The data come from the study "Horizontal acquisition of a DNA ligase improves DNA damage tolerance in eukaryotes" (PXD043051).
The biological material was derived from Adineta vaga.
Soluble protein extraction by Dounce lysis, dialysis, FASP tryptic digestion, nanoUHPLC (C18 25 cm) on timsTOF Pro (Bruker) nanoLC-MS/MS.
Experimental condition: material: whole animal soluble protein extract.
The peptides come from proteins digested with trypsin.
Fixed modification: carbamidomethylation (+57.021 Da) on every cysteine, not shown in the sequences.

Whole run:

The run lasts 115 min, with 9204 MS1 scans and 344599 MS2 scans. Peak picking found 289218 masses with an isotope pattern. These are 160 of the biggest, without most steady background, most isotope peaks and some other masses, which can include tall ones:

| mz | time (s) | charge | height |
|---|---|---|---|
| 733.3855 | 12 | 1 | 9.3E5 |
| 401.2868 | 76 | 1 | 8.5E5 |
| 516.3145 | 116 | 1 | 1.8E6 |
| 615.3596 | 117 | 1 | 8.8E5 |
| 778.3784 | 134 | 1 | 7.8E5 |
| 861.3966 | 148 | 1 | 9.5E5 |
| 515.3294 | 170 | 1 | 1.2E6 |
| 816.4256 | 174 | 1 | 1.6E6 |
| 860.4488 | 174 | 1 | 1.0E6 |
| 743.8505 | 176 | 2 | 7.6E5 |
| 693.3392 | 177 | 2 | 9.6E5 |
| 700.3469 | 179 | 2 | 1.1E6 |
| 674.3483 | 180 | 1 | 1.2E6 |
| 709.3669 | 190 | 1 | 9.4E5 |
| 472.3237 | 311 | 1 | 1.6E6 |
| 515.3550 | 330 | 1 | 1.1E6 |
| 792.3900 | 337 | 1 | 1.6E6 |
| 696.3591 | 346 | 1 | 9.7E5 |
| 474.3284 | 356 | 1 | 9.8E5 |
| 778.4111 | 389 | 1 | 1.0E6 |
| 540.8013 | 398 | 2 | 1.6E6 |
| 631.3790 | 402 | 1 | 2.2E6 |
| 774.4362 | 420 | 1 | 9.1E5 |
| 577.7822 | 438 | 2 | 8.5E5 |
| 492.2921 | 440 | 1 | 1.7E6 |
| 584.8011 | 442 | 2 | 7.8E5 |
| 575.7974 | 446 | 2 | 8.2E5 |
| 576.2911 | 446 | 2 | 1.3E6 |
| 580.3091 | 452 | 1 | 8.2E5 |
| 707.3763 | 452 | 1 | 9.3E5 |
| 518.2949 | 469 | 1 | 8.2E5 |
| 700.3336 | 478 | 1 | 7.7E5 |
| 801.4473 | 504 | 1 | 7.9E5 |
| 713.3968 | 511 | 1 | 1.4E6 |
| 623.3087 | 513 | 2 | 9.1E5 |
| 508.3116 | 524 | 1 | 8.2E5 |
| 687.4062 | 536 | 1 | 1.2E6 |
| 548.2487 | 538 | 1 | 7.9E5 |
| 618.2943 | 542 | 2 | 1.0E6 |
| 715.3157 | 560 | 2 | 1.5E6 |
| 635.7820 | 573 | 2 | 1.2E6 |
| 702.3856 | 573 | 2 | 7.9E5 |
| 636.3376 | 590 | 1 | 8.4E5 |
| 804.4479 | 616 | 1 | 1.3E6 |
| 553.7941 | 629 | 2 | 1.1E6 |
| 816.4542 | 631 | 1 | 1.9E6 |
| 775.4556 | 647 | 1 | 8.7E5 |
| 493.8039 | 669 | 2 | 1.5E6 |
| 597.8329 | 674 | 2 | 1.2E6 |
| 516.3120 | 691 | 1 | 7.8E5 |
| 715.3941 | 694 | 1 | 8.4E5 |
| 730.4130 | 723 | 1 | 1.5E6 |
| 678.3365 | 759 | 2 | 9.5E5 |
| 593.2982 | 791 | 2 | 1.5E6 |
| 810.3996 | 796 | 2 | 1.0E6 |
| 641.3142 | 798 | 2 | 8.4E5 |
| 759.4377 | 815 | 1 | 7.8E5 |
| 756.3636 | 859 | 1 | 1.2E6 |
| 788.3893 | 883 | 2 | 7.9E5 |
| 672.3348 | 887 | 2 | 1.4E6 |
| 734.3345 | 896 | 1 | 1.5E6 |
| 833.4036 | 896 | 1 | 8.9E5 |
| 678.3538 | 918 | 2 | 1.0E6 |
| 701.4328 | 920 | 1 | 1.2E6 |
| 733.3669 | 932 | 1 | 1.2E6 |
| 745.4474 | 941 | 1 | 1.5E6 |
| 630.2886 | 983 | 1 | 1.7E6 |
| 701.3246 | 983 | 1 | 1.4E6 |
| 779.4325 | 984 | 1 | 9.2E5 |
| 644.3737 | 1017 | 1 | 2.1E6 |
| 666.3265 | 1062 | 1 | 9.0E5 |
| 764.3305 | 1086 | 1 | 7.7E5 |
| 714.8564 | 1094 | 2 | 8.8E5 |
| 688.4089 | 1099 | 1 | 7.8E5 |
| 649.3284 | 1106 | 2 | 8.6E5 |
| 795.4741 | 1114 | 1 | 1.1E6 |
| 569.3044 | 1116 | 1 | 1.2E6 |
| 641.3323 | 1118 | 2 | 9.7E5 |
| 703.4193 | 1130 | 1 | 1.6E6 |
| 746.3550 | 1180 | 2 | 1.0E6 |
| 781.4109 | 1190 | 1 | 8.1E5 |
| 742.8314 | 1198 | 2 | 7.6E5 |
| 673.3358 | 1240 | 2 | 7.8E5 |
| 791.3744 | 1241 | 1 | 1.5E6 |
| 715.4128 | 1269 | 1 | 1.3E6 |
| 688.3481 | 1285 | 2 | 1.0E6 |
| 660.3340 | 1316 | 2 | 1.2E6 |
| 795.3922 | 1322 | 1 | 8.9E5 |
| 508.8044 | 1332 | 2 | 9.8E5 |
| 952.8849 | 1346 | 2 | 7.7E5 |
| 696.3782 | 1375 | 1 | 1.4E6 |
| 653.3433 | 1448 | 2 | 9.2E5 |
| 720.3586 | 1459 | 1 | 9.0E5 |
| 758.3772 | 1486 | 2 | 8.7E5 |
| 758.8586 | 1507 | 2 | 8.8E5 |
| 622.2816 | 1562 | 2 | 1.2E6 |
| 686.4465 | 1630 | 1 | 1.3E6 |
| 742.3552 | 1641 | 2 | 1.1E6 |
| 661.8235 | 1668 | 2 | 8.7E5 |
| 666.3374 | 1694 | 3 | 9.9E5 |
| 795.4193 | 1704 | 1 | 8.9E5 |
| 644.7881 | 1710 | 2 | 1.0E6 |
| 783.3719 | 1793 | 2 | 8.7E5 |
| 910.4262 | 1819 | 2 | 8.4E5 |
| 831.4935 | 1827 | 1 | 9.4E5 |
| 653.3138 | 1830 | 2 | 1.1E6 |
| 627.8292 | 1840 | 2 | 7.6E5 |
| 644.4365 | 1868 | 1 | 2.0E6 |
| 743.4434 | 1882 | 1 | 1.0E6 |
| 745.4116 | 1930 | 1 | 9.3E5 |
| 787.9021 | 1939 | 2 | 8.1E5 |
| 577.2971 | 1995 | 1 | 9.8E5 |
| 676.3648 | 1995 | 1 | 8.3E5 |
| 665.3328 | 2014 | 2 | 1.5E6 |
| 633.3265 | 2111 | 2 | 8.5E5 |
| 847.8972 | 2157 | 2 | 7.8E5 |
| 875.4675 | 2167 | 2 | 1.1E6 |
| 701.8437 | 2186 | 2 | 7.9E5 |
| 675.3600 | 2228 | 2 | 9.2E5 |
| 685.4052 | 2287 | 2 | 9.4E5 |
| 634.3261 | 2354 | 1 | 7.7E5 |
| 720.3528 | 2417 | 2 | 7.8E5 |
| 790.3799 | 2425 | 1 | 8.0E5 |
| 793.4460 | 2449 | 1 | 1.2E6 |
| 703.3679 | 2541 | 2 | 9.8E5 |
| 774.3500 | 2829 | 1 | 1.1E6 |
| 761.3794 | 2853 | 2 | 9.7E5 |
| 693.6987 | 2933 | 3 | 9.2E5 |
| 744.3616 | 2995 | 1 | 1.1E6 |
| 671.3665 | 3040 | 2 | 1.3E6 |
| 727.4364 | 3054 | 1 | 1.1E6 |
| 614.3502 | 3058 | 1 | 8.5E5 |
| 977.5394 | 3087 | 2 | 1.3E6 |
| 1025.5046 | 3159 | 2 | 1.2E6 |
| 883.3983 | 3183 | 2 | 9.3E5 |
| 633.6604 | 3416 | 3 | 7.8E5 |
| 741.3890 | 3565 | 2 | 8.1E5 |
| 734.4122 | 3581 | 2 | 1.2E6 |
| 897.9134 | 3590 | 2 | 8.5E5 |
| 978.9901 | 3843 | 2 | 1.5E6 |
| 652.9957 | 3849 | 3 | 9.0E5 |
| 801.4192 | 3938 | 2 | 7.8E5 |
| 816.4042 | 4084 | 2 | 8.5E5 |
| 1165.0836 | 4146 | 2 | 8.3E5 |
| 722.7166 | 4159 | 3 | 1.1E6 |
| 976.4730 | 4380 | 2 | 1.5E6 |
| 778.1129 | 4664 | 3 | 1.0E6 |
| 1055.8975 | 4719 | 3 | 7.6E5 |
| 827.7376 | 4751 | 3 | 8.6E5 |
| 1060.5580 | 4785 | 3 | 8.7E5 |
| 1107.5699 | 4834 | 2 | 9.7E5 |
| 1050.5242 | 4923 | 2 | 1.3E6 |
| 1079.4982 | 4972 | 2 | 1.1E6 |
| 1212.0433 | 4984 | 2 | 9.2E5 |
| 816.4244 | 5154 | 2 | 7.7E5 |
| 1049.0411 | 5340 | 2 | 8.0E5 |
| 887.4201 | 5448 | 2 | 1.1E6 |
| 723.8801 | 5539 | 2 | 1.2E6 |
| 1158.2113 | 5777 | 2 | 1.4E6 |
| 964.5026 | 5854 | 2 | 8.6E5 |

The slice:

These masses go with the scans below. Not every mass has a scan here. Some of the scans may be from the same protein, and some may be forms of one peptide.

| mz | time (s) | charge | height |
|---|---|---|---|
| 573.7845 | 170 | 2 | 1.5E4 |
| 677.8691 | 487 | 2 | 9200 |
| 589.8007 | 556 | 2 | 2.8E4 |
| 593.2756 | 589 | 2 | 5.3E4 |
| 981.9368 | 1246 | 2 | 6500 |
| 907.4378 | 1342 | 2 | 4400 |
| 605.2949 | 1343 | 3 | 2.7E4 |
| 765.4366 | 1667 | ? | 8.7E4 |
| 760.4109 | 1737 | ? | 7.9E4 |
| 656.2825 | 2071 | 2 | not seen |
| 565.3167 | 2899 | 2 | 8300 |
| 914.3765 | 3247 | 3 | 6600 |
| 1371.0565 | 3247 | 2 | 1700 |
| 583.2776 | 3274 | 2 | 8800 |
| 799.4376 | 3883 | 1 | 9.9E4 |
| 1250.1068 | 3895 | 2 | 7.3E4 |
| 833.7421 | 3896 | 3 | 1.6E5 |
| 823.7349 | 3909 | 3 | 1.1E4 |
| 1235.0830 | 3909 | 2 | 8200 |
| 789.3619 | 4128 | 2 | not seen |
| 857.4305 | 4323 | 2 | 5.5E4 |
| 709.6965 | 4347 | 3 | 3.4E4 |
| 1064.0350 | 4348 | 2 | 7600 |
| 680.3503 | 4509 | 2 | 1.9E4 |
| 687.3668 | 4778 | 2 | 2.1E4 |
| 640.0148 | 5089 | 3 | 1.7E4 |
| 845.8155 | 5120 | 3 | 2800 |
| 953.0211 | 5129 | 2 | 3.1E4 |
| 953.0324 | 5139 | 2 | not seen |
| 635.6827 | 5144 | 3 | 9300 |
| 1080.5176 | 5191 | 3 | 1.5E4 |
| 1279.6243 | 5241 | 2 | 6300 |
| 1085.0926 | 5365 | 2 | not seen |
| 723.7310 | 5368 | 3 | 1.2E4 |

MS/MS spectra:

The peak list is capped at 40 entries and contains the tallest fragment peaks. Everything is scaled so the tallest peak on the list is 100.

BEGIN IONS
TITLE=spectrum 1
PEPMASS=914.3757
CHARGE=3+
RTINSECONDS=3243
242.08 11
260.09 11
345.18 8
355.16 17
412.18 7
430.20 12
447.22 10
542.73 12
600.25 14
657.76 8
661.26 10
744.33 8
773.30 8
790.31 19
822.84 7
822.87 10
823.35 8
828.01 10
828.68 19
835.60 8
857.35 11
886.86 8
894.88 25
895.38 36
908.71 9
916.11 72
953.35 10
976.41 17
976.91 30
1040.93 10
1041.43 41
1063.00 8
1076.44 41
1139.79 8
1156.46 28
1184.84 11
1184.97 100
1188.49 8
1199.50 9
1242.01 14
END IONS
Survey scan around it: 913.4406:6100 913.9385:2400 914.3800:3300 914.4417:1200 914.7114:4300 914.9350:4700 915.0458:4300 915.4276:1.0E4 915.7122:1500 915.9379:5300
Identified fragments:
m/z 242.08: b3-H2O
m/z 260.09: b3
m/z 355.16: b4-H2O
m/z 412.18: b5-H2O
m/z 430.20: b5
m/z 542.73: y8 2+
m/z 600.25: y9 2+
m/z 661.26: b7
m/z 790.31: b8
m/z 822.84: y13 2+
m/z 823.35: y13 2+ isotope
m/z 828.01: y21 3+
m/z 857.35: y14-H2O 2+
m/z 894.88: y15 2+
m/z 895.38: y15 2+ isotope
m/z 908.71: prec-NH3 3+
m/z 953.35: b9
m/z 976.41: y16 2+
m/z 976.91: y16 2+ isotope
m/z 1040.93: y17 2+
m/z 1076.44: y18 2+
m/z 1156.46: y19 2+
m/z 1184.97: y20 2+
m/z 1199.50: y9
Best match: DGSIGCAEYGSCTALDWCHENPNK
P(correct): 90%

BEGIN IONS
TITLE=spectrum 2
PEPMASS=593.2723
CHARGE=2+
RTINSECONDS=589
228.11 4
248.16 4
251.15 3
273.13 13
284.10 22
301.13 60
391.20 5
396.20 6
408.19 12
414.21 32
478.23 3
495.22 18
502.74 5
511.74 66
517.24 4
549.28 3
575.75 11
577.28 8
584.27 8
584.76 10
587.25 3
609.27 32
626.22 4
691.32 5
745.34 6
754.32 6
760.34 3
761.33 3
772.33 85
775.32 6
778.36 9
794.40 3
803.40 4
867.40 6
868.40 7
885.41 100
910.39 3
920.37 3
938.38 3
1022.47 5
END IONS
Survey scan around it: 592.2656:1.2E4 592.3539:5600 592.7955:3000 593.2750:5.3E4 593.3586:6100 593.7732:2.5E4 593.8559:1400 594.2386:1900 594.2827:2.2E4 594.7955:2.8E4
Identified fragments:
m/z 248.16: y2
m/z 273.13: a2
m/z 301.13: b2
m/z 391.20: int LYN
m/z 396.20: b3-H2O
m/z 408.19: y3
m/z 414.21: b3
m/z 478.23: int LYNS
m/z 495.22: y4
m/z 502.74: y8-H2O 2+
m/z 511.74: y8 2+
m/z 549.28: a4
m/z 577.28: b4
m/z 584.27: prec-H2O 2+
m/z 584.76: prec-NH3 2+
m/z 609.27: y5
m/z 691.32: b5
m/z 754.32: y6-H2O
m/z 760.34: b6-H2O
m/z 761.33: b6-NH3
m/z 772.33: y6
m/z 778.36: b6
m/z 867.40: y7-H2O
m/z 885.41: y7
m/z 910.39: a7
m/z 920.37: b7-H2O
m/z 938.38: b7
m/z 1022.47: y8
Best match: YHLYNSCTK
P(correct): 99%

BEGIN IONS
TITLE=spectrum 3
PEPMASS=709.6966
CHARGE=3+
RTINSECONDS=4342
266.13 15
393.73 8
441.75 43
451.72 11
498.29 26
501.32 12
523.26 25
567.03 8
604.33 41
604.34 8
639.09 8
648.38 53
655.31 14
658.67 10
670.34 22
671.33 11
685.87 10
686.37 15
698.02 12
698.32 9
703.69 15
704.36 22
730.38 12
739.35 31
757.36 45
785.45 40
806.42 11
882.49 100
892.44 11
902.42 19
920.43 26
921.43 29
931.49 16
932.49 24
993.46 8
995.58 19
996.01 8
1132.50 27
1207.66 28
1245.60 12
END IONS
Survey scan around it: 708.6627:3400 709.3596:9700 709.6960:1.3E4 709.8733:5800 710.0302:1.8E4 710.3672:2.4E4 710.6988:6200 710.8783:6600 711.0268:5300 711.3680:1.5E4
Identified fragments:
m/z 266.13: b2
m/z 441.75: y7 2+
m/z 451.72: b8-H2O 2+
m/z 498.29: y8 2+
m/z 501.32: y4
m/z 523.26: b5
m/z 604.33: y10 2+
m/z 648.38: y5
m/z 670.34: b6
m/z 685.87: y11 2+
m/z 686.37: y11 2+ isotope
m/z 703.69: prec-H2O 3+
m/z 739.35: b7-H2O
m/z 757.36: b7
m/z 785.45: y6
m/z 882.49: y7
m/z 902.42: b8-H2O
m/z 920.43: b8
m/z 921.43: b8 isotope
m/z 931.49: y16 2+
m/z 995.58: y8
m/z 1132.50: b10
m/z 1207.66: y10
m/z 1245.60: b11
Best match: HQSGLFSYPDLPHFNVIR
P(correct): 99%

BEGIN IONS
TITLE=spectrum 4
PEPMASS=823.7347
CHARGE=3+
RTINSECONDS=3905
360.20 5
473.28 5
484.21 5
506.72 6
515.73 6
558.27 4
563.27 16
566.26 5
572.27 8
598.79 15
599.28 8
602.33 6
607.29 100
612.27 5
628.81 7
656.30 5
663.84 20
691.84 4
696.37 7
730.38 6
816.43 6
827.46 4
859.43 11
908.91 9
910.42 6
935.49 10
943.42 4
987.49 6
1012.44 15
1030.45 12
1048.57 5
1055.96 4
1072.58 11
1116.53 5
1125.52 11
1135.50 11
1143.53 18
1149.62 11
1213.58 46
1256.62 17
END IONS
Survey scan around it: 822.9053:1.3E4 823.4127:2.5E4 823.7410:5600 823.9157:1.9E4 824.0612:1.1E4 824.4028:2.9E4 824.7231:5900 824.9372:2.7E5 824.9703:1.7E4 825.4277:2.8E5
Identified fragments:
m/z 360.20: y3
m/z 473.28: y4
m/z 484.21: int PEQE
m/z 506.72: b9-H2O 2+
m/z 515.73: b9 2+
m/z 563.27: b10-H2O 2+
m/z 572.27: b10 2+
m/z 598.79: y10-NH3 2+
m/z 602.33: y5
m/z 607.29: y10 2+
m/z 628.81: b11 2+
m/z 656.30: b5
m/z 663.84: y11 2+
m/z 730.38: y6
m/z 859.43: y7
m/z 943.42: b8
m/z 987.49: y8
m/z 1012.44: b9-H2O
m/z 1030.45: b9
m/z 1116.53: y9
m/z 1125.52: b10-H2O
m/z 1143.53: b10
m/z 1213.58: y10
m/z 1256.62: b11
Best match: EHIEFATDSLLPEQEQEINAR
P(correct): 99%

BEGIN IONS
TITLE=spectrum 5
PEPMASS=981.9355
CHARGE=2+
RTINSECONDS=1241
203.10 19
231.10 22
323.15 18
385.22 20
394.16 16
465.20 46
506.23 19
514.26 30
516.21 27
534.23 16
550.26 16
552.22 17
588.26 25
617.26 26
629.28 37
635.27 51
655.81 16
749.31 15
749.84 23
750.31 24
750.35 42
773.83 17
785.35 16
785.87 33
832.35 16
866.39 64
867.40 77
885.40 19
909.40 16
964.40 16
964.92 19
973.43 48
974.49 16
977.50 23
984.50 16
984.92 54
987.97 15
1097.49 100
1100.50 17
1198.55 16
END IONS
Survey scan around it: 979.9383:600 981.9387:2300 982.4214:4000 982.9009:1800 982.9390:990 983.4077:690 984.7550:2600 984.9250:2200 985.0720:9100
Identified fragments:
m/z 203.10: a2
m/z 231.10: b2
m/z 385.22: y3
m/z 394.16: b3
m/z 465.20: b4
m/z 514.26: y4
m/z 534.23: b5-H2O
m/z 552.22: b5
m/z 629.28: y5
m/z 749.31: y6-NH3
m/z 750.31: y6-NH3 isotope
m/z 866.39: y15 2+
Best match: TEYASSNVDTQHDETHK selected as M+1
P(correct): 75%

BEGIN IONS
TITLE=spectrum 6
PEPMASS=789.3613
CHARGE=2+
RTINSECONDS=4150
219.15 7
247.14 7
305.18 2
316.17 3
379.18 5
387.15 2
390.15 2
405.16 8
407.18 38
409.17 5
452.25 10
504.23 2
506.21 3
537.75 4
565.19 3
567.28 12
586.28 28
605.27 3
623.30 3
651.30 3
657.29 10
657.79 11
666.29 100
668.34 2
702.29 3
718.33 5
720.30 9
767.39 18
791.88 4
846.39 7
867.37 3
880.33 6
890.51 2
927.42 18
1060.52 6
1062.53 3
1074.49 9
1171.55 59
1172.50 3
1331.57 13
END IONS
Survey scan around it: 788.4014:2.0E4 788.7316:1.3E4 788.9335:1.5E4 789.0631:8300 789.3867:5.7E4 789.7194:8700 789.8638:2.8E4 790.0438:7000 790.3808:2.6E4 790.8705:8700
Identified fragments:
m/z 219.15: a2
m/z 247.14: b2
m/z 305.18: y3
m/z 379.18: a3
m/z 407.18: b3
m/z 452.25: y4
m/z 504.23: b4
m/z 506.21: int PFCT
m/z 537.75: y9 2+
m/z 565.19: int CPFC
m/z 567.28: y5
m/z 586.28: y10 2+
m/z 605.27: int PFCTV
m/z 623.30: a5
m/z 651.30: b5
m/z 657.29: y11-H2O 2+
m/z 657.79: y11-H2O 2+ isotope
m/z 666.29: y11 2+
m/z 720.30: int PFCTVD
m/z 767.39: y7
m/z 927.42: y8
m/z 1074.49: y9
m/z 1171.55: y10
m/z 1331.57: y11
Best match: FVCPFCTVDFASK
P(correct): 99%

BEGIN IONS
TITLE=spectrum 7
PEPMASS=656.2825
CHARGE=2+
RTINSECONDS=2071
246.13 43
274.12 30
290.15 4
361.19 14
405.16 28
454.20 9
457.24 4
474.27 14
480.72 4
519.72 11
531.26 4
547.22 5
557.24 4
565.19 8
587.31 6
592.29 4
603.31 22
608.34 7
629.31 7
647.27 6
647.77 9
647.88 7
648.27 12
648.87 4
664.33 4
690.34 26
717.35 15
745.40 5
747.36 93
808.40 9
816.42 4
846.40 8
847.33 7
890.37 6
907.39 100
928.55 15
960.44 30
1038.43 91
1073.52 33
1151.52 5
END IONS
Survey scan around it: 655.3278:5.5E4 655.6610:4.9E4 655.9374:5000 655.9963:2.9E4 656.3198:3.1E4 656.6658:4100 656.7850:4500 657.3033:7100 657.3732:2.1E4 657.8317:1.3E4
Identified fragments:
m/z 246.13: a2
m/z 274.12: b2
m/z 290.15: y2
m/z 361.19: y3
m/z 405.16: b3
m/z 454.20: y8 2+
m/z 457.24: y4-NH3
m/z 474.27: y4
m/z 519.72: y9 2+
m/z 565.19: b4
m/z 603.31: y5
m/z 647.27: prec-H2O 2+
m/z 647.77: prec-H2O 2+ isotope
m/z 648.27: prec-H2O 2+ 2nd isotope
m/z 690.34: y6
m/z 747.36: y7
m/z 890.37: y8-NH3
m/z 907.39: y8
m/z 1038.43: y9
m/z 1151.52: y10
Best match: CLMCGSELADR
P(correct): 99%

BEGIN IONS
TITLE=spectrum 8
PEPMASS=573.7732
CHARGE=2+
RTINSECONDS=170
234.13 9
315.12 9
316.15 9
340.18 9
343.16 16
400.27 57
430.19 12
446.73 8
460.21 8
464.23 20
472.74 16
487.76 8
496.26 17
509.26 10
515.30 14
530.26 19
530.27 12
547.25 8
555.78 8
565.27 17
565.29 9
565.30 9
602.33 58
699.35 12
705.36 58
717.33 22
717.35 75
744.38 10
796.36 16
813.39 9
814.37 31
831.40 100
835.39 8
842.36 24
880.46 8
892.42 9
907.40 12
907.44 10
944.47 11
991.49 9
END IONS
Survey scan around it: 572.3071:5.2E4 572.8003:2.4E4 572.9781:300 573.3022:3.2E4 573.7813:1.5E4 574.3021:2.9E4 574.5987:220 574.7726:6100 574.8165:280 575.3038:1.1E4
Identified fragments:
m/z 316.15: b3
m/z 343.16: int DLN
m/z 400.27: y3
m/z 430.19: b4
m/z 464.23: y8-NH3 2+
m/z 472.74: y8 2+
m/z 515.30: y4
m/z 530.26: y9 2+
m/z 565.27: prec-NH3 2+
m/z 602.33: y5
m/z 699.35: y6-H2O
m/z 717.35: y6
m/z 813.39: y7-H2O
m/z 814.37: y7-NH3
m/z 831.40: y7
m/z 944.47: y8
Best match: SDLNDSDPKR
P(correct): 99%

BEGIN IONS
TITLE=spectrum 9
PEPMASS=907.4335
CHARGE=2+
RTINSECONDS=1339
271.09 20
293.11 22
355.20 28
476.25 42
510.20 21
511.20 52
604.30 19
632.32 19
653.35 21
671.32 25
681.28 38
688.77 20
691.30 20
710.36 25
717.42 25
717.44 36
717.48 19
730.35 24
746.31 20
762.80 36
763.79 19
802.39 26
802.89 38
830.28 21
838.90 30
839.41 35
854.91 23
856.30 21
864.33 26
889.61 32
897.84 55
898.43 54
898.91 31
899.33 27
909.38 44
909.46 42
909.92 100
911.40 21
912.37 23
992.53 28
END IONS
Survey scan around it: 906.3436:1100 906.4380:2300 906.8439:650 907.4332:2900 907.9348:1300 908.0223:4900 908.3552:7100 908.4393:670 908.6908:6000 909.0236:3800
Identified fragments:
m/z 476.25: y4
m/z 510.20: b5
m/z 710.36: y14 2+
m/z 717.42: y6
m/z 838.90: y17 2+
m/z 839.41: y17 2+ isotope
m/z 898.43: prec-H2O 2+
m/z 898.91: prec-NH3 2+
m/z 911.40: b10
Best match: HGAEDGGTVSADKIDVSR
P(correct): 90%

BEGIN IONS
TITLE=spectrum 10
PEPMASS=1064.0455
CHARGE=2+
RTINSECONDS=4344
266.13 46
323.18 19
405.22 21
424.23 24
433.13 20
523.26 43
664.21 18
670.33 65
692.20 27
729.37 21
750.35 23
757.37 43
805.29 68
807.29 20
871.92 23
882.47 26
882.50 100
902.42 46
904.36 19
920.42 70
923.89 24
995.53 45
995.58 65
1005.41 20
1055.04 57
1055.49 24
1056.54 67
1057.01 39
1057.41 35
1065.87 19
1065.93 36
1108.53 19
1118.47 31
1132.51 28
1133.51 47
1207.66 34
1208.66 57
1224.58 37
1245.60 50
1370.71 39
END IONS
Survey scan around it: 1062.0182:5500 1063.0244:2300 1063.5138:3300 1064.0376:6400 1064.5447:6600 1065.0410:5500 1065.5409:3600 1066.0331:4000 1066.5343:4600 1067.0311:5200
The same neutral mass as scan 3, in a different charge state and at about the same time. The peaks in common include that scan's b6, b7, b8, b10, b11, y7, y8 and y10.
Identified fragments:
m/z 266.13: b2
m/z 523.26: b5
m/z 670.33: b6
m/z 729.37: y12 2+
m/z 757.37: b7
m/z 882.50: y7
m/z 902.42: b8-H2O
m/z 920.42: b8
m/z 995.53: y17 2+
m/z 995.58: y8
m/z 1055.04: prec-H2O 2+
m/z 1132.51: b10
m/z 1207.66: y10
m/z 1245.60: b11
m/z 1370.71: y11
Best match: HQSGLFSYPDLPHFNVIR
P(correct): 90%

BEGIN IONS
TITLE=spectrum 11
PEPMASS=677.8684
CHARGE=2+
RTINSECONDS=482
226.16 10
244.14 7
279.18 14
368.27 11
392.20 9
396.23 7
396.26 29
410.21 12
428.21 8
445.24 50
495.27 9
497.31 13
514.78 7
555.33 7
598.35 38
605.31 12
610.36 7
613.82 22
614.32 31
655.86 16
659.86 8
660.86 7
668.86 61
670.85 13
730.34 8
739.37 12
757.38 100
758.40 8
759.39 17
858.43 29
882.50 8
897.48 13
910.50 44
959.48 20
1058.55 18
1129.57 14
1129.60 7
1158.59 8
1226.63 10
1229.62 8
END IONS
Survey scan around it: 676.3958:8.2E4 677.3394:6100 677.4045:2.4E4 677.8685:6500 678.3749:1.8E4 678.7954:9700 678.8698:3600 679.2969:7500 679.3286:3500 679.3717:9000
Identified fragments: no ion series assigned
Best match: no peptide assigned

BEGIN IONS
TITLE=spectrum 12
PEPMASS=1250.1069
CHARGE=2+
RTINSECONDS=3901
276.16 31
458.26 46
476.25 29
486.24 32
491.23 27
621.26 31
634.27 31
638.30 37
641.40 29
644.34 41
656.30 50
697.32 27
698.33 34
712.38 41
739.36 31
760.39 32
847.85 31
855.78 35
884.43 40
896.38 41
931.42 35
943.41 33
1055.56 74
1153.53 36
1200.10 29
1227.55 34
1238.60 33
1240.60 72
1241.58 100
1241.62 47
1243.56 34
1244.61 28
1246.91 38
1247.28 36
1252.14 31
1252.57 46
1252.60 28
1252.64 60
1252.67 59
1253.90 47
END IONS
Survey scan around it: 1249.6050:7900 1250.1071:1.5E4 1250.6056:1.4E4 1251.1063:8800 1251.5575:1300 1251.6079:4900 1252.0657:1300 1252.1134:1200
Identified fragments:
m/z 276.16: y2
m/z 491.23: b4-H2O
m/z 638.30: b5-H2O
m/z 656.30: b5
m/z 760.39: y6
m/z 943.41: b8
m/z 1238.60: b11-H2O
m/z 1241.58: prec-NH3 2+
Best match: EHIEFATDSLLPEQEQEINTR
P(correct): 60%

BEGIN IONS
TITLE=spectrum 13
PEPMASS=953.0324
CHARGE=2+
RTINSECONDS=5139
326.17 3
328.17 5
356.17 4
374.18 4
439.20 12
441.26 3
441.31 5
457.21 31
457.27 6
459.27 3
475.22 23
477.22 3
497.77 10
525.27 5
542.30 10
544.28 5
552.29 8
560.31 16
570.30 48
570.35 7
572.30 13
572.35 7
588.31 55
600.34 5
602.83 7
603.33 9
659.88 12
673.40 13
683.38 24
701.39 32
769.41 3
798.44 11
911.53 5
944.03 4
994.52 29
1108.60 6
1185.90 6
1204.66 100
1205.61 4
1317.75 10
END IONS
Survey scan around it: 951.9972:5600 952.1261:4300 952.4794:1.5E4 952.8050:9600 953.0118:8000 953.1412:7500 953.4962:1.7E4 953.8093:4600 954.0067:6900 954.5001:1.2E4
Identified fragments: no ion series assigned
Best match: no confident match

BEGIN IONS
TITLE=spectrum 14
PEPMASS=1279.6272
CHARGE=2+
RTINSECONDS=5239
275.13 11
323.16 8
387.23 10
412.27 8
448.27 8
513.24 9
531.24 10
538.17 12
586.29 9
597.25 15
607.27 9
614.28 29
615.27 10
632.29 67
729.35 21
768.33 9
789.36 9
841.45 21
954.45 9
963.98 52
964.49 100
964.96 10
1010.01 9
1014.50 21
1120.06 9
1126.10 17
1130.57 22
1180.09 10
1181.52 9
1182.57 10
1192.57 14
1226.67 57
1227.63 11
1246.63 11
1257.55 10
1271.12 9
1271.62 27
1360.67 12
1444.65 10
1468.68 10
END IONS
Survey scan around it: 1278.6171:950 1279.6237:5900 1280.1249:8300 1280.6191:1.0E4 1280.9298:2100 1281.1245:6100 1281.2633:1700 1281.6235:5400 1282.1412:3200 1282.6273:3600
Identified fragments:
m/z 275.13: a3
m/z 513.24: b5-H2O
m/z 531.24: b5
m/z 614.28: b6-H2O
m/z 615.27: b6-NH3
m/z 632.29: b6
m/z 729.35: b7
m/z 954.45: b9
m/z 963.98: y18 2+
m/z 964.49: y18 2+ isotope
m/z 1014.50: y19 2+
m/z 1120.06: y21-NH3 2+
m/z 1246.63: y12
m/z 1271.12: prec-NH3 2+
m/z 1271.62: prec-NH3 2+ isotope
m/z 1360.67: y13
Best match: TSNDITPPQMLNPMIAMTSGVSPR
P(correct): 90%

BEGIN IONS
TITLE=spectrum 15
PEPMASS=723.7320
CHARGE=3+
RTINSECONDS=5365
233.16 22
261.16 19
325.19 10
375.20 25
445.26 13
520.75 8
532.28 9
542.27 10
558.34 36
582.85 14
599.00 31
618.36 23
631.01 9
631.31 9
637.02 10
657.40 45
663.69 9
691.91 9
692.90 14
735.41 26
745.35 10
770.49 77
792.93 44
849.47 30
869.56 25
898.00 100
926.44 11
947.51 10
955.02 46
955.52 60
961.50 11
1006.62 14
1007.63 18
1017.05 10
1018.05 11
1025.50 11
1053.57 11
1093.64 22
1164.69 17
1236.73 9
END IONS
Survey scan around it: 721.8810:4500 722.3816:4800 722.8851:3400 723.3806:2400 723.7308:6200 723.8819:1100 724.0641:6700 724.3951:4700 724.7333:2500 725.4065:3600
Identified fragments:
m/z 233.16: a2
m/z 261.16: b2
m/z 325.19: int LNP
m/z 375.20: b3
m/z 445.26: y4
m/z 558.34: y5
m/z 582.85: y11 2+
m/z 599.00: y17 3+
m/z 618.36: y12 2+
m/z 631.31: int PLDSFA
m/z 637.02: y18 3+
m/z 657.40: y6
m/z 691.91: y13 2+
m/z 735.41: y14 2+
m/z 770.49: y7
m/z 792.93: y15 2+
m/z 849.47: y16 2+
m/z 869.56: y8
m/z 898.00: y17 2+
m/z 955.02: y18 2+
m/z 955.52: y18 2+ isotope
m/z 1006.62: y9
m/z 1093.64: y10
m/z 1164.69: y11
Best match: FLNPLDSFAASHVIVLNVGR
P(correct): 99%

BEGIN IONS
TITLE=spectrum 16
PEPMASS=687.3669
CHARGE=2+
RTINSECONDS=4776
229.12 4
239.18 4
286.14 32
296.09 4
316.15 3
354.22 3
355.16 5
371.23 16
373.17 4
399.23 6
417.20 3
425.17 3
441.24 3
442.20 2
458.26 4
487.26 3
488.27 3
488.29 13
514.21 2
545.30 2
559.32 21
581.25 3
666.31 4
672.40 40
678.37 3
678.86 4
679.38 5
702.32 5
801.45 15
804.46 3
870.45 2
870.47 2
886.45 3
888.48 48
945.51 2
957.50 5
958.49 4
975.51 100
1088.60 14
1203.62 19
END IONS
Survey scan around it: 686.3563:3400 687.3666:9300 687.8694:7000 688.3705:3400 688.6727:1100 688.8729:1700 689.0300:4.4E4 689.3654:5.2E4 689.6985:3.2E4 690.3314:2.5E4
Identified fragments:
m/z 229.12: int ID
m/z 286.14: b3
m/z 316.15: int DIS
m/z 371.23: a4
m/z 399.23: b4
m/z 417.20: int ISSE
m/z 488.29: y4
m/z 559.32: y5
m/z 672.40: y6
m/z 678.37: prec-H2O 2+
m/z 678.86: prec-NH3 2+
m/z 702.32: b7
m/z 801.45: y7
m/z 870.47: y8-H2O
m/z 886.45: b9
m/z 888.48: y8
m/z 957.50: y9-H2O
m/z 958.49: y9-NH3
m/z 975.51: y9
m/z 1088.60: y10
m/z 1203.62: y11
Best match: GIDISSELAELAR
P(correct): 99%

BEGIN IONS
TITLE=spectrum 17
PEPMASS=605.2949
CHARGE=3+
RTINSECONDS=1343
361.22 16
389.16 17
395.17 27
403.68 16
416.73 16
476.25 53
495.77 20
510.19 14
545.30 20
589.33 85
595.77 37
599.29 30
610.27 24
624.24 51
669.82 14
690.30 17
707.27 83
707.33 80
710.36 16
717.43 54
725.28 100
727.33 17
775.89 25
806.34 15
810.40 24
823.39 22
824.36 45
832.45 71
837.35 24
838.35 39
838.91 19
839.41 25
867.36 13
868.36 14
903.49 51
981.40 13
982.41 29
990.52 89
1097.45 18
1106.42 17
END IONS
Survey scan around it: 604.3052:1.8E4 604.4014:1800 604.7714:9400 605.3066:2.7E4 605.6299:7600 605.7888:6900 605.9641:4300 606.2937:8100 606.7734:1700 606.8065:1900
The same neutral mass as scan 9, in a different charge state and at about the same time. Recurring here: that scan's b5, y4, y6, y14 2+ and y17 2+.
Identified fragments:
m/z 361.22: y3
m/z 395.17: b4
m/z 403.68: b9-H2O 2+
m/z 416.73: y7 2+
m/z 476.25: y4
m/z 495.77: y9 2+
m/z 510.19: b5
m/z 545.30: y10 2+
m/z 589.33: y5
m/z 599.29: prec-H2O 3+
m/z 624.24: b7
m/z 669.82: b14 2+
m/z 707.27: b8-H2O
m/z 710.36: y14 2+
m/z 717.43: y6
m/z 725.28: b8
m/z 727.33: b15 2+
m/z 806.34: b9-H2O
m/z 810.40: y16 2+
m/z 824.36: b9
m/z 832.45: y7
m/z 838.91: y17 2+
m/z 839.41: y17 2+ isotope
m/z 903.49: y8
m/z 982.41: b11
m/z 990.52: y9
m/z 1097.45: b12
Best match: HGAEDGGTVSADKIDVSR
P(correct): 99%

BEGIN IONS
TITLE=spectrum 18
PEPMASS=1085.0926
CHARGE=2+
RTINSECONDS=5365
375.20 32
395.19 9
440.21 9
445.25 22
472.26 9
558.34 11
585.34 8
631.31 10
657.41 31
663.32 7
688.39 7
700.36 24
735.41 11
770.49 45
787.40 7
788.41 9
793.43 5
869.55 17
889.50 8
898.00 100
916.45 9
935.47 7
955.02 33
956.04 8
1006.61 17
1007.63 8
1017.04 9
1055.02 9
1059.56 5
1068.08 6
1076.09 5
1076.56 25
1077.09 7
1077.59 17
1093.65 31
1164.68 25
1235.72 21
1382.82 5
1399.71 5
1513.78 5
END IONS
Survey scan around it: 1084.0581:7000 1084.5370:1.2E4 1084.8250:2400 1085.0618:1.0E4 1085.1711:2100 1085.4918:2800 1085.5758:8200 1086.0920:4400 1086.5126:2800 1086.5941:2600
Same neutral mass as scan 15, in a different charge state and at about the same time. The peaks in common include that scan's y7, y8, y9, y10, y11, y14 2+, y17 2+ and y18 2+.
Identified fragments:
m/z 375.20: b3
m/z 440.21: int NPLD
m/z 445.25: y4
m/z 472.26: b4
m/z 558.34: y5
m/z 585.34: b5
m/z 631.31: int PLDSFA
m/z 657.41: y6
m/z 700.36: b6
m/z 735.41: y14 2+
m/z 770.49: y7
m/z 787.40: b7
m/z 869.55: y8
m/z 898.00: y17 2+
m/z 916.45: b8-H2O
m/z 955.02: y18 2+
m/z 1006.61: y9
m/z 1076.09: prec-H2O 2+
m/z 1093.65: y10
m/z 1164.68: y11
m/z 1235.72: y12
m/z 1399.71: b13
Best match: FLNPLDSFAASHVIVLNVGR
P(correct): 99%

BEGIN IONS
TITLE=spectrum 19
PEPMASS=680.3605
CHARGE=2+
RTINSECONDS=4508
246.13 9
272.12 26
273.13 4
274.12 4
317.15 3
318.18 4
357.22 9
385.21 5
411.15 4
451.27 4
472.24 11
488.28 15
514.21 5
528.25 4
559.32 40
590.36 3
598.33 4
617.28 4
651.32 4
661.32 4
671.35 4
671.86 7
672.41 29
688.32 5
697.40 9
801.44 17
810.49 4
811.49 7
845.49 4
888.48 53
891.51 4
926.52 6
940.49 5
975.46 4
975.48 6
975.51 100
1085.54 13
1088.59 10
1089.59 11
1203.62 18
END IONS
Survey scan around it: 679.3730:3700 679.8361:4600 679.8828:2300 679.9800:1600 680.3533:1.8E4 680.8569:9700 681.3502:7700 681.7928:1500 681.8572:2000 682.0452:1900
Identified fragments:
m/z 272.12: b3
m/z 357.22: a4
m/z 385.21: b4
m/z 472.24: b5
m/z 488.28: y4
m/z 559.32: y5
m/z 671.35: prec-H2O 2+
m/z 672.41: y6
m/z 688.32: b7
m/z 801.44: y7
m/z 888.48: y8
m/z 975.51: y9
m/z 1088.59: y10
m/z 1089.59: y10 isotope
m/z 1203.62: y11
Best match: GVDISSELAELAR
P(correct): 99%

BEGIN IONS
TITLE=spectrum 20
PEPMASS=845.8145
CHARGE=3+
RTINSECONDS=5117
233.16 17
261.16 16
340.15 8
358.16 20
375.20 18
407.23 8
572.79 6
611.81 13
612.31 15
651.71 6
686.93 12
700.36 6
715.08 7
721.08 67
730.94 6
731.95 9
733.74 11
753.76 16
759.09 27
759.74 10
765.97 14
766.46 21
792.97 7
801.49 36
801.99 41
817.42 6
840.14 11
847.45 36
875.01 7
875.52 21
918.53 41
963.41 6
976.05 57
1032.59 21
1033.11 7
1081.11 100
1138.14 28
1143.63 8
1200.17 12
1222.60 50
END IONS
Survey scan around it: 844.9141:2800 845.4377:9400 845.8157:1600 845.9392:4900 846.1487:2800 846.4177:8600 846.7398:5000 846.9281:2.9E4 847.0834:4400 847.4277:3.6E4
Against scan 15, the neutral mass is about 366.25 Da heavier. The peaks in common include that scan's b2 and b3. Shifted by that mass, divided by the ion's charge: that scan's y11 2+ to 765.97 (y14 2+ here), y12 2+ to 801.49 (y15 2+ here), y14 2+ to 918.53 (y17 2+ here), y15 2+ to 976.05 (y18 2+ here), y16 2+ to 1032.59 (y19 2+ here).
Identified fragments:
m/z 233.16: a2
m/z 261.16: b2
m/z 375.20: b3
m/z 686.93: y12 2+
m/z 700.36: b6
m/z 721.08: y20 3+
m/z 759.09: y21 3+
m/z 765.97: y14 2+
m/z 792.97: y15-NH3 2+
m/z 801.49: y15 2+
m/z 801.99: y15 2+ isotope
m/z 840.14: prec-NH3 3+
m/z 875.01: y16 2+
m/z 918.53: y17 2+
m/z 976.05: y18 2+
m/z 1032.59: y19 2+
m/z 1081.11: y20 2+
m/z 1138.14: y21 2+
Best match: FLNPLDSFAASHVIVLNVGRPIR
P(correct): 90%

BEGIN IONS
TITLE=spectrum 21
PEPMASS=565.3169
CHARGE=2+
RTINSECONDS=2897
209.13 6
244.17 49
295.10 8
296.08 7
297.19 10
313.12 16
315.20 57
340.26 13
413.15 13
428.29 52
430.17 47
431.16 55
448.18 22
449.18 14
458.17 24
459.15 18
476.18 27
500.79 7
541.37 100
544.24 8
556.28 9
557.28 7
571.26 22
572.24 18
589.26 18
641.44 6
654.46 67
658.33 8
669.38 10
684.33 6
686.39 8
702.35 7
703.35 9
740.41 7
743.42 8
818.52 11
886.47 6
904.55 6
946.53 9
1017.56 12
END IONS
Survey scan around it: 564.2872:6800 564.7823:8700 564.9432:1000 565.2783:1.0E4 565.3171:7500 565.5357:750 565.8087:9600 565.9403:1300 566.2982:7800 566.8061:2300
Identified fragments:
m/z 244.17: y2
m/z 428.29: y4
m/z 448.18: a5
m/z 458.17: b5-H2O
m/z 476.18: b5
m/z 541.37: y5
m/z 571.26: b6-H2O
m/z 589.26: b6
m/z 654.46: y6
m/z 702.35: b7
m/z 886.47: b9
Best match: (+42.01)-M(+15.99)AGTGLLALPK
P(correct): 40%

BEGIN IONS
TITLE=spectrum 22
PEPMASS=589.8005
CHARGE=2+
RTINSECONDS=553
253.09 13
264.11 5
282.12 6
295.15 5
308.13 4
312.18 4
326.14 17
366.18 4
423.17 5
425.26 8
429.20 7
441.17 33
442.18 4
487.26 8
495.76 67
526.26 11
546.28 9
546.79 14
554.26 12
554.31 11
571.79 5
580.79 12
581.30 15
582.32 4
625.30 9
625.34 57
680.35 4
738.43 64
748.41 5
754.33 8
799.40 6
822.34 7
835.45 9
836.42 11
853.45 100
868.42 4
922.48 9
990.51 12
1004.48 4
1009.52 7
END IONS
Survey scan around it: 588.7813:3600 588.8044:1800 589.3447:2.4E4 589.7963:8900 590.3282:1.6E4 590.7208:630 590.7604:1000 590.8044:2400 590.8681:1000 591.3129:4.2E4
Identified fragments: no ion series assigned
Best match: unidentified

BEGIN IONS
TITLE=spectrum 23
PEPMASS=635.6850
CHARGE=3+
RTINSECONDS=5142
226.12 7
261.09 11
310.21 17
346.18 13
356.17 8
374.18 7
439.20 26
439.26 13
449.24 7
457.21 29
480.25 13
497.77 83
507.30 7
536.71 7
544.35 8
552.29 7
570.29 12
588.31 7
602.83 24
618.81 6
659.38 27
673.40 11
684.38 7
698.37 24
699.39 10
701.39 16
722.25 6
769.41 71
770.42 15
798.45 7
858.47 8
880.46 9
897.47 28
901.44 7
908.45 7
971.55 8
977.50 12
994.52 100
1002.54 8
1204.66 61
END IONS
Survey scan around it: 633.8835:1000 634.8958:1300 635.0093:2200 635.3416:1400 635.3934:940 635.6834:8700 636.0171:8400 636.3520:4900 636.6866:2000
Identified fragments: no ion series assigned
Best match: none found

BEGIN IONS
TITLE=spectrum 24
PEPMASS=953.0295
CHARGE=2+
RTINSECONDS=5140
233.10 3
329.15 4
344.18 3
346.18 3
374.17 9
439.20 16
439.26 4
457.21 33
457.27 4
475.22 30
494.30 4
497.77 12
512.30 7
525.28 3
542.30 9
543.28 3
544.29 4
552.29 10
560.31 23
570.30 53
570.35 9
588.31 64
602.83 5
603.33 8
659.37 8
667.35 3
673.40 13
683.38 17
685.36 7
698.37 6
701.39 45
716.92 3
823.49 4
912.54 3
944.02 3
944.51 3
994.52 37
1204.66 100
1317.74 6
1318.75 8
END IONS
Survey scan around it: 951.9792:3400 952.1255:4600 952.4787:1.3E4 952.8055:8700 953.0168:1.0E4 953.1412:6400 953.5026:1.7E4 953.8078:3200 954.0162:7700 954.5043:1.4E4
Identified fragments: no ion series assigned
Best match: no confident match

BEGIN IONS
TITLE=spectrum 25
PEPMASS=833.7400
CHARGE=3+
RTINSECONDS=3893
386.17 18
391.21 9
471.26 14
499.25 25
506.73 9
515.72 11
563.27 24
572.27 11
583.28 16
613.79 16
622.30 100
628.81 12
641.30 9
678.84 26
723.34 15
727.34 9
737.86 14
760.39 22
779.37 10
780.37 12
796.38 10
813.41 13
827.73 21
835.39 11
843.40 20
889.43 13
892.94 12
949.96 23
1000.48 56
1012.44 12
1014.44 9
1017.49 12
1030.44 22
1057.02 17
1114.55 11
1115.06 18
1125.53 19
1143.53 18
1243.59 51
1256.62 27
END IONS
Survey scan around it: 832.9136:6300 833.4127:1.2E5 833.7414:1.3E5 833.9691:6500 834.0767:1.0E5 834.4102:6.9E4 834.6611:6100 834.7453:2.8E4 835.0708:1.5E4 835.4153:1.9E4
Identified fragments:
m/z 386.17: int QEQ
m/z 506.73: b9-H2O 2+
m/z 515.72: b9 2+
m/z 563.27: b10-H2O 2+
m/z 572.27: b10 2+
m/z 613.79: y10-NH3 2+
m/z 622.30: y10 2+
m/z 628.81: b11 2+
m/z 678.84: y11 2+
m/z 727.34: b6
m/z 760.39: y6
m/z 827.73: prec-H2O 3+
m/z 889.43: y7
m/z 1012.44: b9-H2O
m/z 1017.49: y8
m/z 1030.44: b9
m/z 1125.53: b10-H2O
m/z 1143.53: b10
m/z 1243.59: y10
m/z 1256.62: b11
Best match: EHIEFATDSLLPEQEQEINTR
P(correct): 90%

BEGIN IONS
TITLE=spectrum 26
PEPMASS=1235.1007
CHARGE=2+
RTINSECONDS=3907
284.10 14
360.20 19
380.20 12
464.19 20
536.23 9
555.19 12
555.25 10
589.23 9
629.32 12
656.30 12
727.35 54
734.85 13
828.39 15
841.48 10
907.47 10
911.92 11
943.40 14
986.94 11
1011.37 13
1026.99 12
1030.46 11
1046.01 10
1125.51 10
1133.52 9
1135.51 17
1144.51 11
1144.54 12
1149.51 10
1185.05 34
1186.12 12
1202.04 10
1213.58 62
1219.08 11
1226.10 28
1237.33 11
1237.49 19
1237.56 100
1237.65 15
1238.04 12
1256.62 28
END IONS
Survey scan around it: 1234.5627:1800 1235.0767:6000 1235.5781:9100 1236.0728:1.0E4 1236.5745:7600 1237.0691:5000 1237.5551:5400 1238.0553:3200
Same neutral mass as scan 4, in a different charge state and at about the same time. The peaks in common include that scan's b5, b8, b9, b11, y3 and y10.
Identified fragments:
m/z 360.20: y3
m/z 380.20: b3
m/z 656.30: b5
m/z 727.35: b6
m/z 828.39: b7
m/z 907.47: y16 2+
m/z 943.40: b8
m/z 1030.46: b9
m/z 1125.51: b10-H2O
m/z 1213.58: y10
m/z 1226.10: prec-H2O 2+
m/z 1256.62: b11
Best match: EHIEFATDSLLPEQEQEINAR
P(correct): 90%

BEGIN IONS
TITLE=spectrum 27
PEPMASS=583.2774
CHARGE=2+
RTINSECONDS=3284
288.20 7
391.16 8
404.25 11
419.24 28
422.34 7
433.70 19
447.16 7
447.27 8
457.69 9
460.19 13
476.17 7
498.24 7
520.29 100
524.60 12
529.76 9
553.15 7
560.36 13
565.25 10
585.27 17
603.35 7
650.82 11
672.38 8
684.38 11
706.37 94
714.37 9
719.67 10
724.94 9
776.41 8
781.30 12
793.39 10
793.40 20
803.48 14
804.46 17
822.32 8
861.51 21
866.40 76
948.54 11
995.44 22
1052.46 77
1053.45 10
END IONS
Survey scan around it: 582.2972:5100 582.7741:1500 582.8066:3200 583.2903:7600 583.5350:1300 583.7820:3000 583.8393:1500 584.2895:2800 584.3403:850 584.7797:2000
Identified fragments:
m/z 288.20: y2
m/z 419.24: y3
m/z 433.70: y6 2+
m/z 460.19: b4
m/z 520.29: y4
m/z 706.37: y5
m/z 866.40: y6
m/z 995.44: y7
m/z 1052.46: y8
Best match: LGECWTMLR
P(correct): 99%

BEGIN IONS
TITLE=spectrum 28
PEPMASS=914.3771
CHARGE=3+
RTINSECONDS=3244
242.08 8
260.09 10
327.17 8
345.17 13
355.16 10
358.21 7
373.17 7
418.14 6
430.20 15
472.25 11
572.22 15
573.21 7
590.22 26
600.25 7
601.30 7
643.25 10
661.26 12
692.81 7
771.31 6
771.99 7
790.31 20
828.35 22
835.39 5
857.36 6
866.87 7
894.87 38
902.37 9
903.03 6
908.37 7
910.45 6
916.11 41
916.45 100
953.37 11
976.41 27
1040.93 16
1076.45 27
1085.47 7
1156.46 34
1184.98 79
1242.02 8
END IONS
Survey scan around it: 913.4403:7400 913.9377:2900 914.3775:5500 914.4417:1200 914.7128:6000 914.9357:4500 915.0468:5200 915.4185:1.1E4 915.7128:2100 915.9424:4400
Same precursor as scan 1 and at about the same time. Shared peaks include scan 1's b9, y9 2+, y15 2+, y16 2+, y17 2+, y18 2+, y19 2+ and y20 2+.
Identified fragments:
m/z 242.08: b3-H2O
m/z 260.09: b3
m/z 345.17: a4
m/z 355.16: b4-H2O
m/z 358.21: y3
m/z 373.17: b4
m/z 418.14: int GCAE
m/z 430.20: b5
m/z 472.25: y4
m/z 572.22: b6-H2O
m/z 590.22: b6
m/z 600.25: y9 2+
m/z 601.30: y5
m/z 643.25: b7-H2O
m/z 661.26: b7
m/z 790.31: b8
m/z 857.36: y14-H2O 2+
m/z 894.87: y15 2+
m/z 908.37: prec-H2O 3+
m/z 953.37: b9
m/z 976.41: y16 2+
m/z 1040.93: y17 2+
m/z 1076.45: y18 2+
m/z 1156.46: y19 2+
m/z 1184.98: y20 2+
Best match: DGSIGCAEYGSCTALDWCHENPNK
P(correct): 90%

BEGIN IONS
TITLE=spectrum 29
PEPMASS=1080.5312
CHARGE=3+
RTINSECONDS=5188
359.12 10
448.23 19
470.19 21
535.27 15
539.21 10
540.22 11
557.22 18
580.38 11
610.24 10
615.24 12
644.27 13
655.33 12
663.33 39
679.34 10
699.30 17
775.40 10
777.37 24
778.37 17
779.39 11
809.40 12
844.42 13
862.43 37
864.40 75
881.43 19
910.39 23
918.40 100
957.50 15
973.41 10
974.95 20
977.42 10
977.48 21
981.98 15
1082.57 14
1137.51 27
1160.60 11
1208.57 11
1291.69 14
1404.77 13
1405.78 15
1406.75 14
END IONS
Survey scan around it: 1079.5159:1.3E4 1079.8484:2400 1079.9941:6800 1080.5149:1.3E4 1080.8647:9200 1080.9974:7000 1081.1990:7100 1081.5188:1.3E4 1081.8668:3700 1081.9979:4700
Identified fragments:
m/z 448.23: y3
m/z 470.19: int PENE
m/z 535.27: y4
m/z 557.22: int PENES
m/z 663.33: y6
m/z 777.37: y7
m/z 779.39: b8
m/z 862.43: b9-H2O
m/z 864.40: y8
m/z 918.40: y17 2+
m/z 974.95: y18 2+
m/z 977.48: y9
m/z 1137.51: y10
m/z 1160.60: b12-H2O
m/z 1208.57: y11
m/z 1291.69: b13
m/z 1404.77: b14
Best match: ISFSAATTTIGQLIPENESAACLSNGASCLR
P(correct): 90%

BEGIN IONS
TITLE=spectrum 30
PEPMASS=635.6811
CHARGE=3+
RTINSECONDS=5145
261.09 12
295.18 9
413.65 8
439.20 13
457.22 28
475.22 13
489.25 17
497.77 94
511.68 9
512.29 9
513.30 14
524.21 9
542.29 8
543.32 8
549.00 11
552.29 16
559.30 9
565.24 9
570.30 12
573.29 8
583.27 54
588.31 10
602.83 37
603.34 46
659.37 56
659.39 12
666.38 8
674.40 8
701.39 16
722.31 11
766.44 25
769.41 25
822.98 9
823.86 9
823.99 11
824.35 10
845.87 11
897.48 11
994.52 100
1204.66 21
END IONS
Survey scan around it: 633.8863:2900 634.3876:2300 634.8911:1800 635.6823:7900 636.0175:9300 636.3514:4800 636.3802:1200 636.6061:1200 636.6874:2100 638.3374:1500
Identified fragments: no ion series assigned
Best match: not identified

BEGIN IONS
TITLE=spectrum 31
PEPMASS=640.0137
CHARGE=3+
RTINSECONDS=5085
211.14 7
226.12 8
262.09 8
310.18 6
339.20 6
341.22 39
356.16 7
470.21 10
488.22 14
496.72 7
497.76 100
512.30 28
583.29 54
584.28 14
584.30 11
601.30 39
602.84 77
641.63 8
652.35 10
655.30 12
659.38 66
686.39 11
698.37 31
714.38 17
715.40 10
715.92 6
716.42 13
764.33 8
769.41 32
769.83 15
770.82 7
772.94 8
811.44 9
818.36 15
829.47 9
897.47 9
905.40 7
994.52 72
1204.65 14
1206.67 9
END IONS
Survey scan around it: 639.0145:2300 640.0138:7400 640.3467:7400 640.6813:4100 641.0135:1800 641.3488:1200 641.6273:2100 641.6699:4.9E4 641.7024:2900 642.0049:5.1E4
Identified fragments: no ion series assigned
Best match: no confident match

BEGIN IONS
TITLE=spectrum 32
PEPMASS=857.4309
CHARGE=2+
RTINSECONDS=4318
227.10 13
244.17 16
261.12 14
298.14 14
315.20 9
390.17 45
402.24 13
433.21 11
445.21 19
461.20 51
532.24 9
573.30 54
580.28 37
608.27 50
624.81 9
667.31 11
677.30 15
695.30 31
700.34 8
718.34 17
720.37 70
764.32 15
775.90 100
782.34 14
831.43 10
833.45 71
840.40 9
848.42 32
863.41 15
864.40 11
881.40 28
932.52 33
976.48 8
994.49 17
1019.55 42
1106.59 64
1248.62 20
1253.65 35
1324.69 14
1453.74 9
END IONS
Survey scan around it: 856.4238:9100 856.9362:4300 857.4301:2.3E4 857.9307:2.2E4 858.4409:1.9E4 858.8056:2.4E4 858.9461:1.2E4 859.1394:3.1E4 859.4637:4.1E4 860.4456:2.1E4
Identified fragments:
m/z 227.10: int PE
m/z 244.17: y2
m/z 261.12: b2
m/z 298.14: int PEA
m/z 315.20: y3
m/z 390.17: b3
m/z 402.24: y4
m/z 433.21: a4
m/z 445.21: int PEAF
m/z 461.20: b4
m/z 532.24: int PEAFS
m/z 573.30: y6
m/z 580.28: a5
m/z 608.27: b5
m/z 667.31: a6
m/z 677.30: b6-H2O
m/z 695.30: b6
m/z 720.37: y7
m/z 764.32: b7-H2O
m/z 775.90: y15 2+
m/z 782.34: b7
m/z 833.45: y8
m/z 848.42: prec-H2O 2+
m/z 881.40: b8
m/z 932.52: y9
m/z 976.48: b9-H2O
m/z 994.49: b9
m/z 1019.55: y10
m/z 1106.59: y11
m/z 1253.65: y12
m/z 1324.69: y13
m/z 1453.74: y14
Best match: YPEAFSSVLFGNSAPK
P(correct): 99%

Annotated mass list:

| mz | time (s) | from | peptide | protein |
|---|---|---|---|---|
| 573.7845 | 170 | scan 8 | SDLNDSDPKR | a variant or close relative of C2H2-type domain-containing protein (A0A814BVJ8) |
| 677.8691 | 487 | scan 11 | unknown | - |
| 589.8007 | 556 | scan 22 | unknown | - |
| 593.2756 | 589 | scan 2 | YHLYNSCTK | C2H2-type domain-containing protein (A0A814BVJ8) |
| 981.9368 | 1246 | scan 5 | TEYASSNVDTQHDETHK selected as M+1 (uncertain) | a variant or close relative of C2H2-type domain-containing protein (A0A814BVJ8), if the peptide is right |
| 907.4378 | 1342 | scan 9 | HGAEDGGTVSADKIDVSR | a variant or close relative of C2H2-type domain-containing protein (A0A814BVJ8) |
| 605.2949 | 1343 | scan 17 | HGAEDGGTVSADKIDVSR | a variant or close relative of C2H2-type domain-containing protein (A0A814BVJ8) |
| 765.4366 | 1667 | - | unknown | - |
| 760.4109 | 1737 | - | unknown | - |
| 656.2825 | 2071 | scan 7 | CLMCGSELADR | C2H2-type domain-containing protein (A0A814BVJ8) |
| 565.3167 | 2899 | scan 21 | (+42.01)-M(+15.99)AGTGLLALPK (only a guess) | Amino acid transporter transmembrane domain-containing protein (A0A815HXZ7), if the peptide is right |
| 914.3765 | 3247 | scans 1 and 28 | DGSIGCAEYGSCTALDWCHENPNK | a variant or close relative of C2H2-type domain-containing protein (A0A814BVJ8) |
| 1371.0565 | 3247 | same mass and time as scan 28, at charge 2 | DGSIGCAEYGSCTALDWCHENPNK | a variant or close relative of C2H2-type domain-containing protein (A0A814BVJ8) |
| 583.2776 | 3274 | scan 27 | LGECWTMLR | Amino acid transporter transmembrane domain-containing protein (A0A815HXZ7) |
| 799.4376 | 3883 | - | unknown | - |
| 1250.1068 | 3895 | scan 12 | EHIEFATDSLLPEQEQEINTR (uncertain) | C2H2-type domain-containing protein (A0A814BVJ8), if the peptide is right |
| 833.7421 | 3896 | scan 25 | EHIEFATDSLLPEQEQEINTR | C2H2-type domain-containing protein (A0A814BVJ8) |
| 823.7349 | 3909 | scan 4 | EHIEFATDSLLPEQEQEINAR | a variant or close relative of C2H2-type domain-containing protein (A0A814BVJ8) |
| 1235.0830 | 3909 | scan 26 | EHIEFATDSLLPEQEQEINAR | a variant or close relative of C2H2-type domain-containing protein (A0A814BVJ8) |
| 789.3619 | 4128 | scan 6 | FVCPFCTVDFASK | C2H2-type domain-containing protein (A0A814BVJ8) |
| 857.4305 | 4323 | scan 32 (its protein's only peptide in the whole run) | YPEAFSSVLFGNSAPK | NADP-dependent oxidoreductase domain-containing protein (A0A813T021) (rests on one peptide) |
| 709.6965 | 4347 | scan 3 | HQSGLFSYPDLPHFNVIR | C2H2-type domain-containing protein (A0A814BVJ8) |
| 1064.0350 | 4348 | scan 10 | HQSGLFSYPDLPHFNVIR | C2H2-type domain-containing protein (A0A814BVJ8) |
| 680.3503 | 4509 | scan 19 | GVDISSELAELAR | a variant or close relative of C2H2-type domain-containing protein (A0A814BVJ8) |
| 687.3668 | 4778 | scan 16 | GIDISSELAELAR | C2H2-type domain-containing protein (A0A814BVJ8) |
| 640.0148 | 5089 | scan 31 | unknown | - |
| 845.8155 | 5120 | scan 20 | FLNPLDSFAASHVIVLNVGRPIR | C2H2-type domain-containing protein (A0A814BVJ8) |
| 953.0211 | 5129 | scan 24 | unknown | - |
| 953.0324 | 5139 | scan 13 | unknown | - |
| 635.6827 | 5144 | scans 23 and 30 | unknown | - |
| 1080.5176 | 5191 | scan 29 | ISFSAATTTIGQLIPENESAACLSNGASCLR | a variant or close relative of C2H2-type domain-containing protein (A0A814BVJ8) |
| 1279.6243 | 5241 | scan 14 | TSNDITPPQMLNPMIAMTSGVSPR | C2H2-type domain-containing protein (A0A814BVJ8) |
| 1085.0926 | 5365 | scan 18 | FLNPLDSFAASHVIVLNVGR | C2H2-type domain-containing protein (A0A814BVJ8) |
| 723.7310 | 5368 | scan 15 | FLNPLDSFAASHVIVLNVGR | C2H2-type domain-containing protein (A0A814BVJ8) |

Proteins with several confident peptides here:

- Scans 1, 2, 3, 4, 6, 7, 8, 9, 10, 14, 15, 16, 17, 18, 19, 20, 25, 26, 28 and 29: 15 peptides of C2H2-type domain-containing protein (IZO911_LOCUS13057, A0A814BVJ8, Adineta steineri) or of its close relatives. Scans 5 and 12 may belong here too.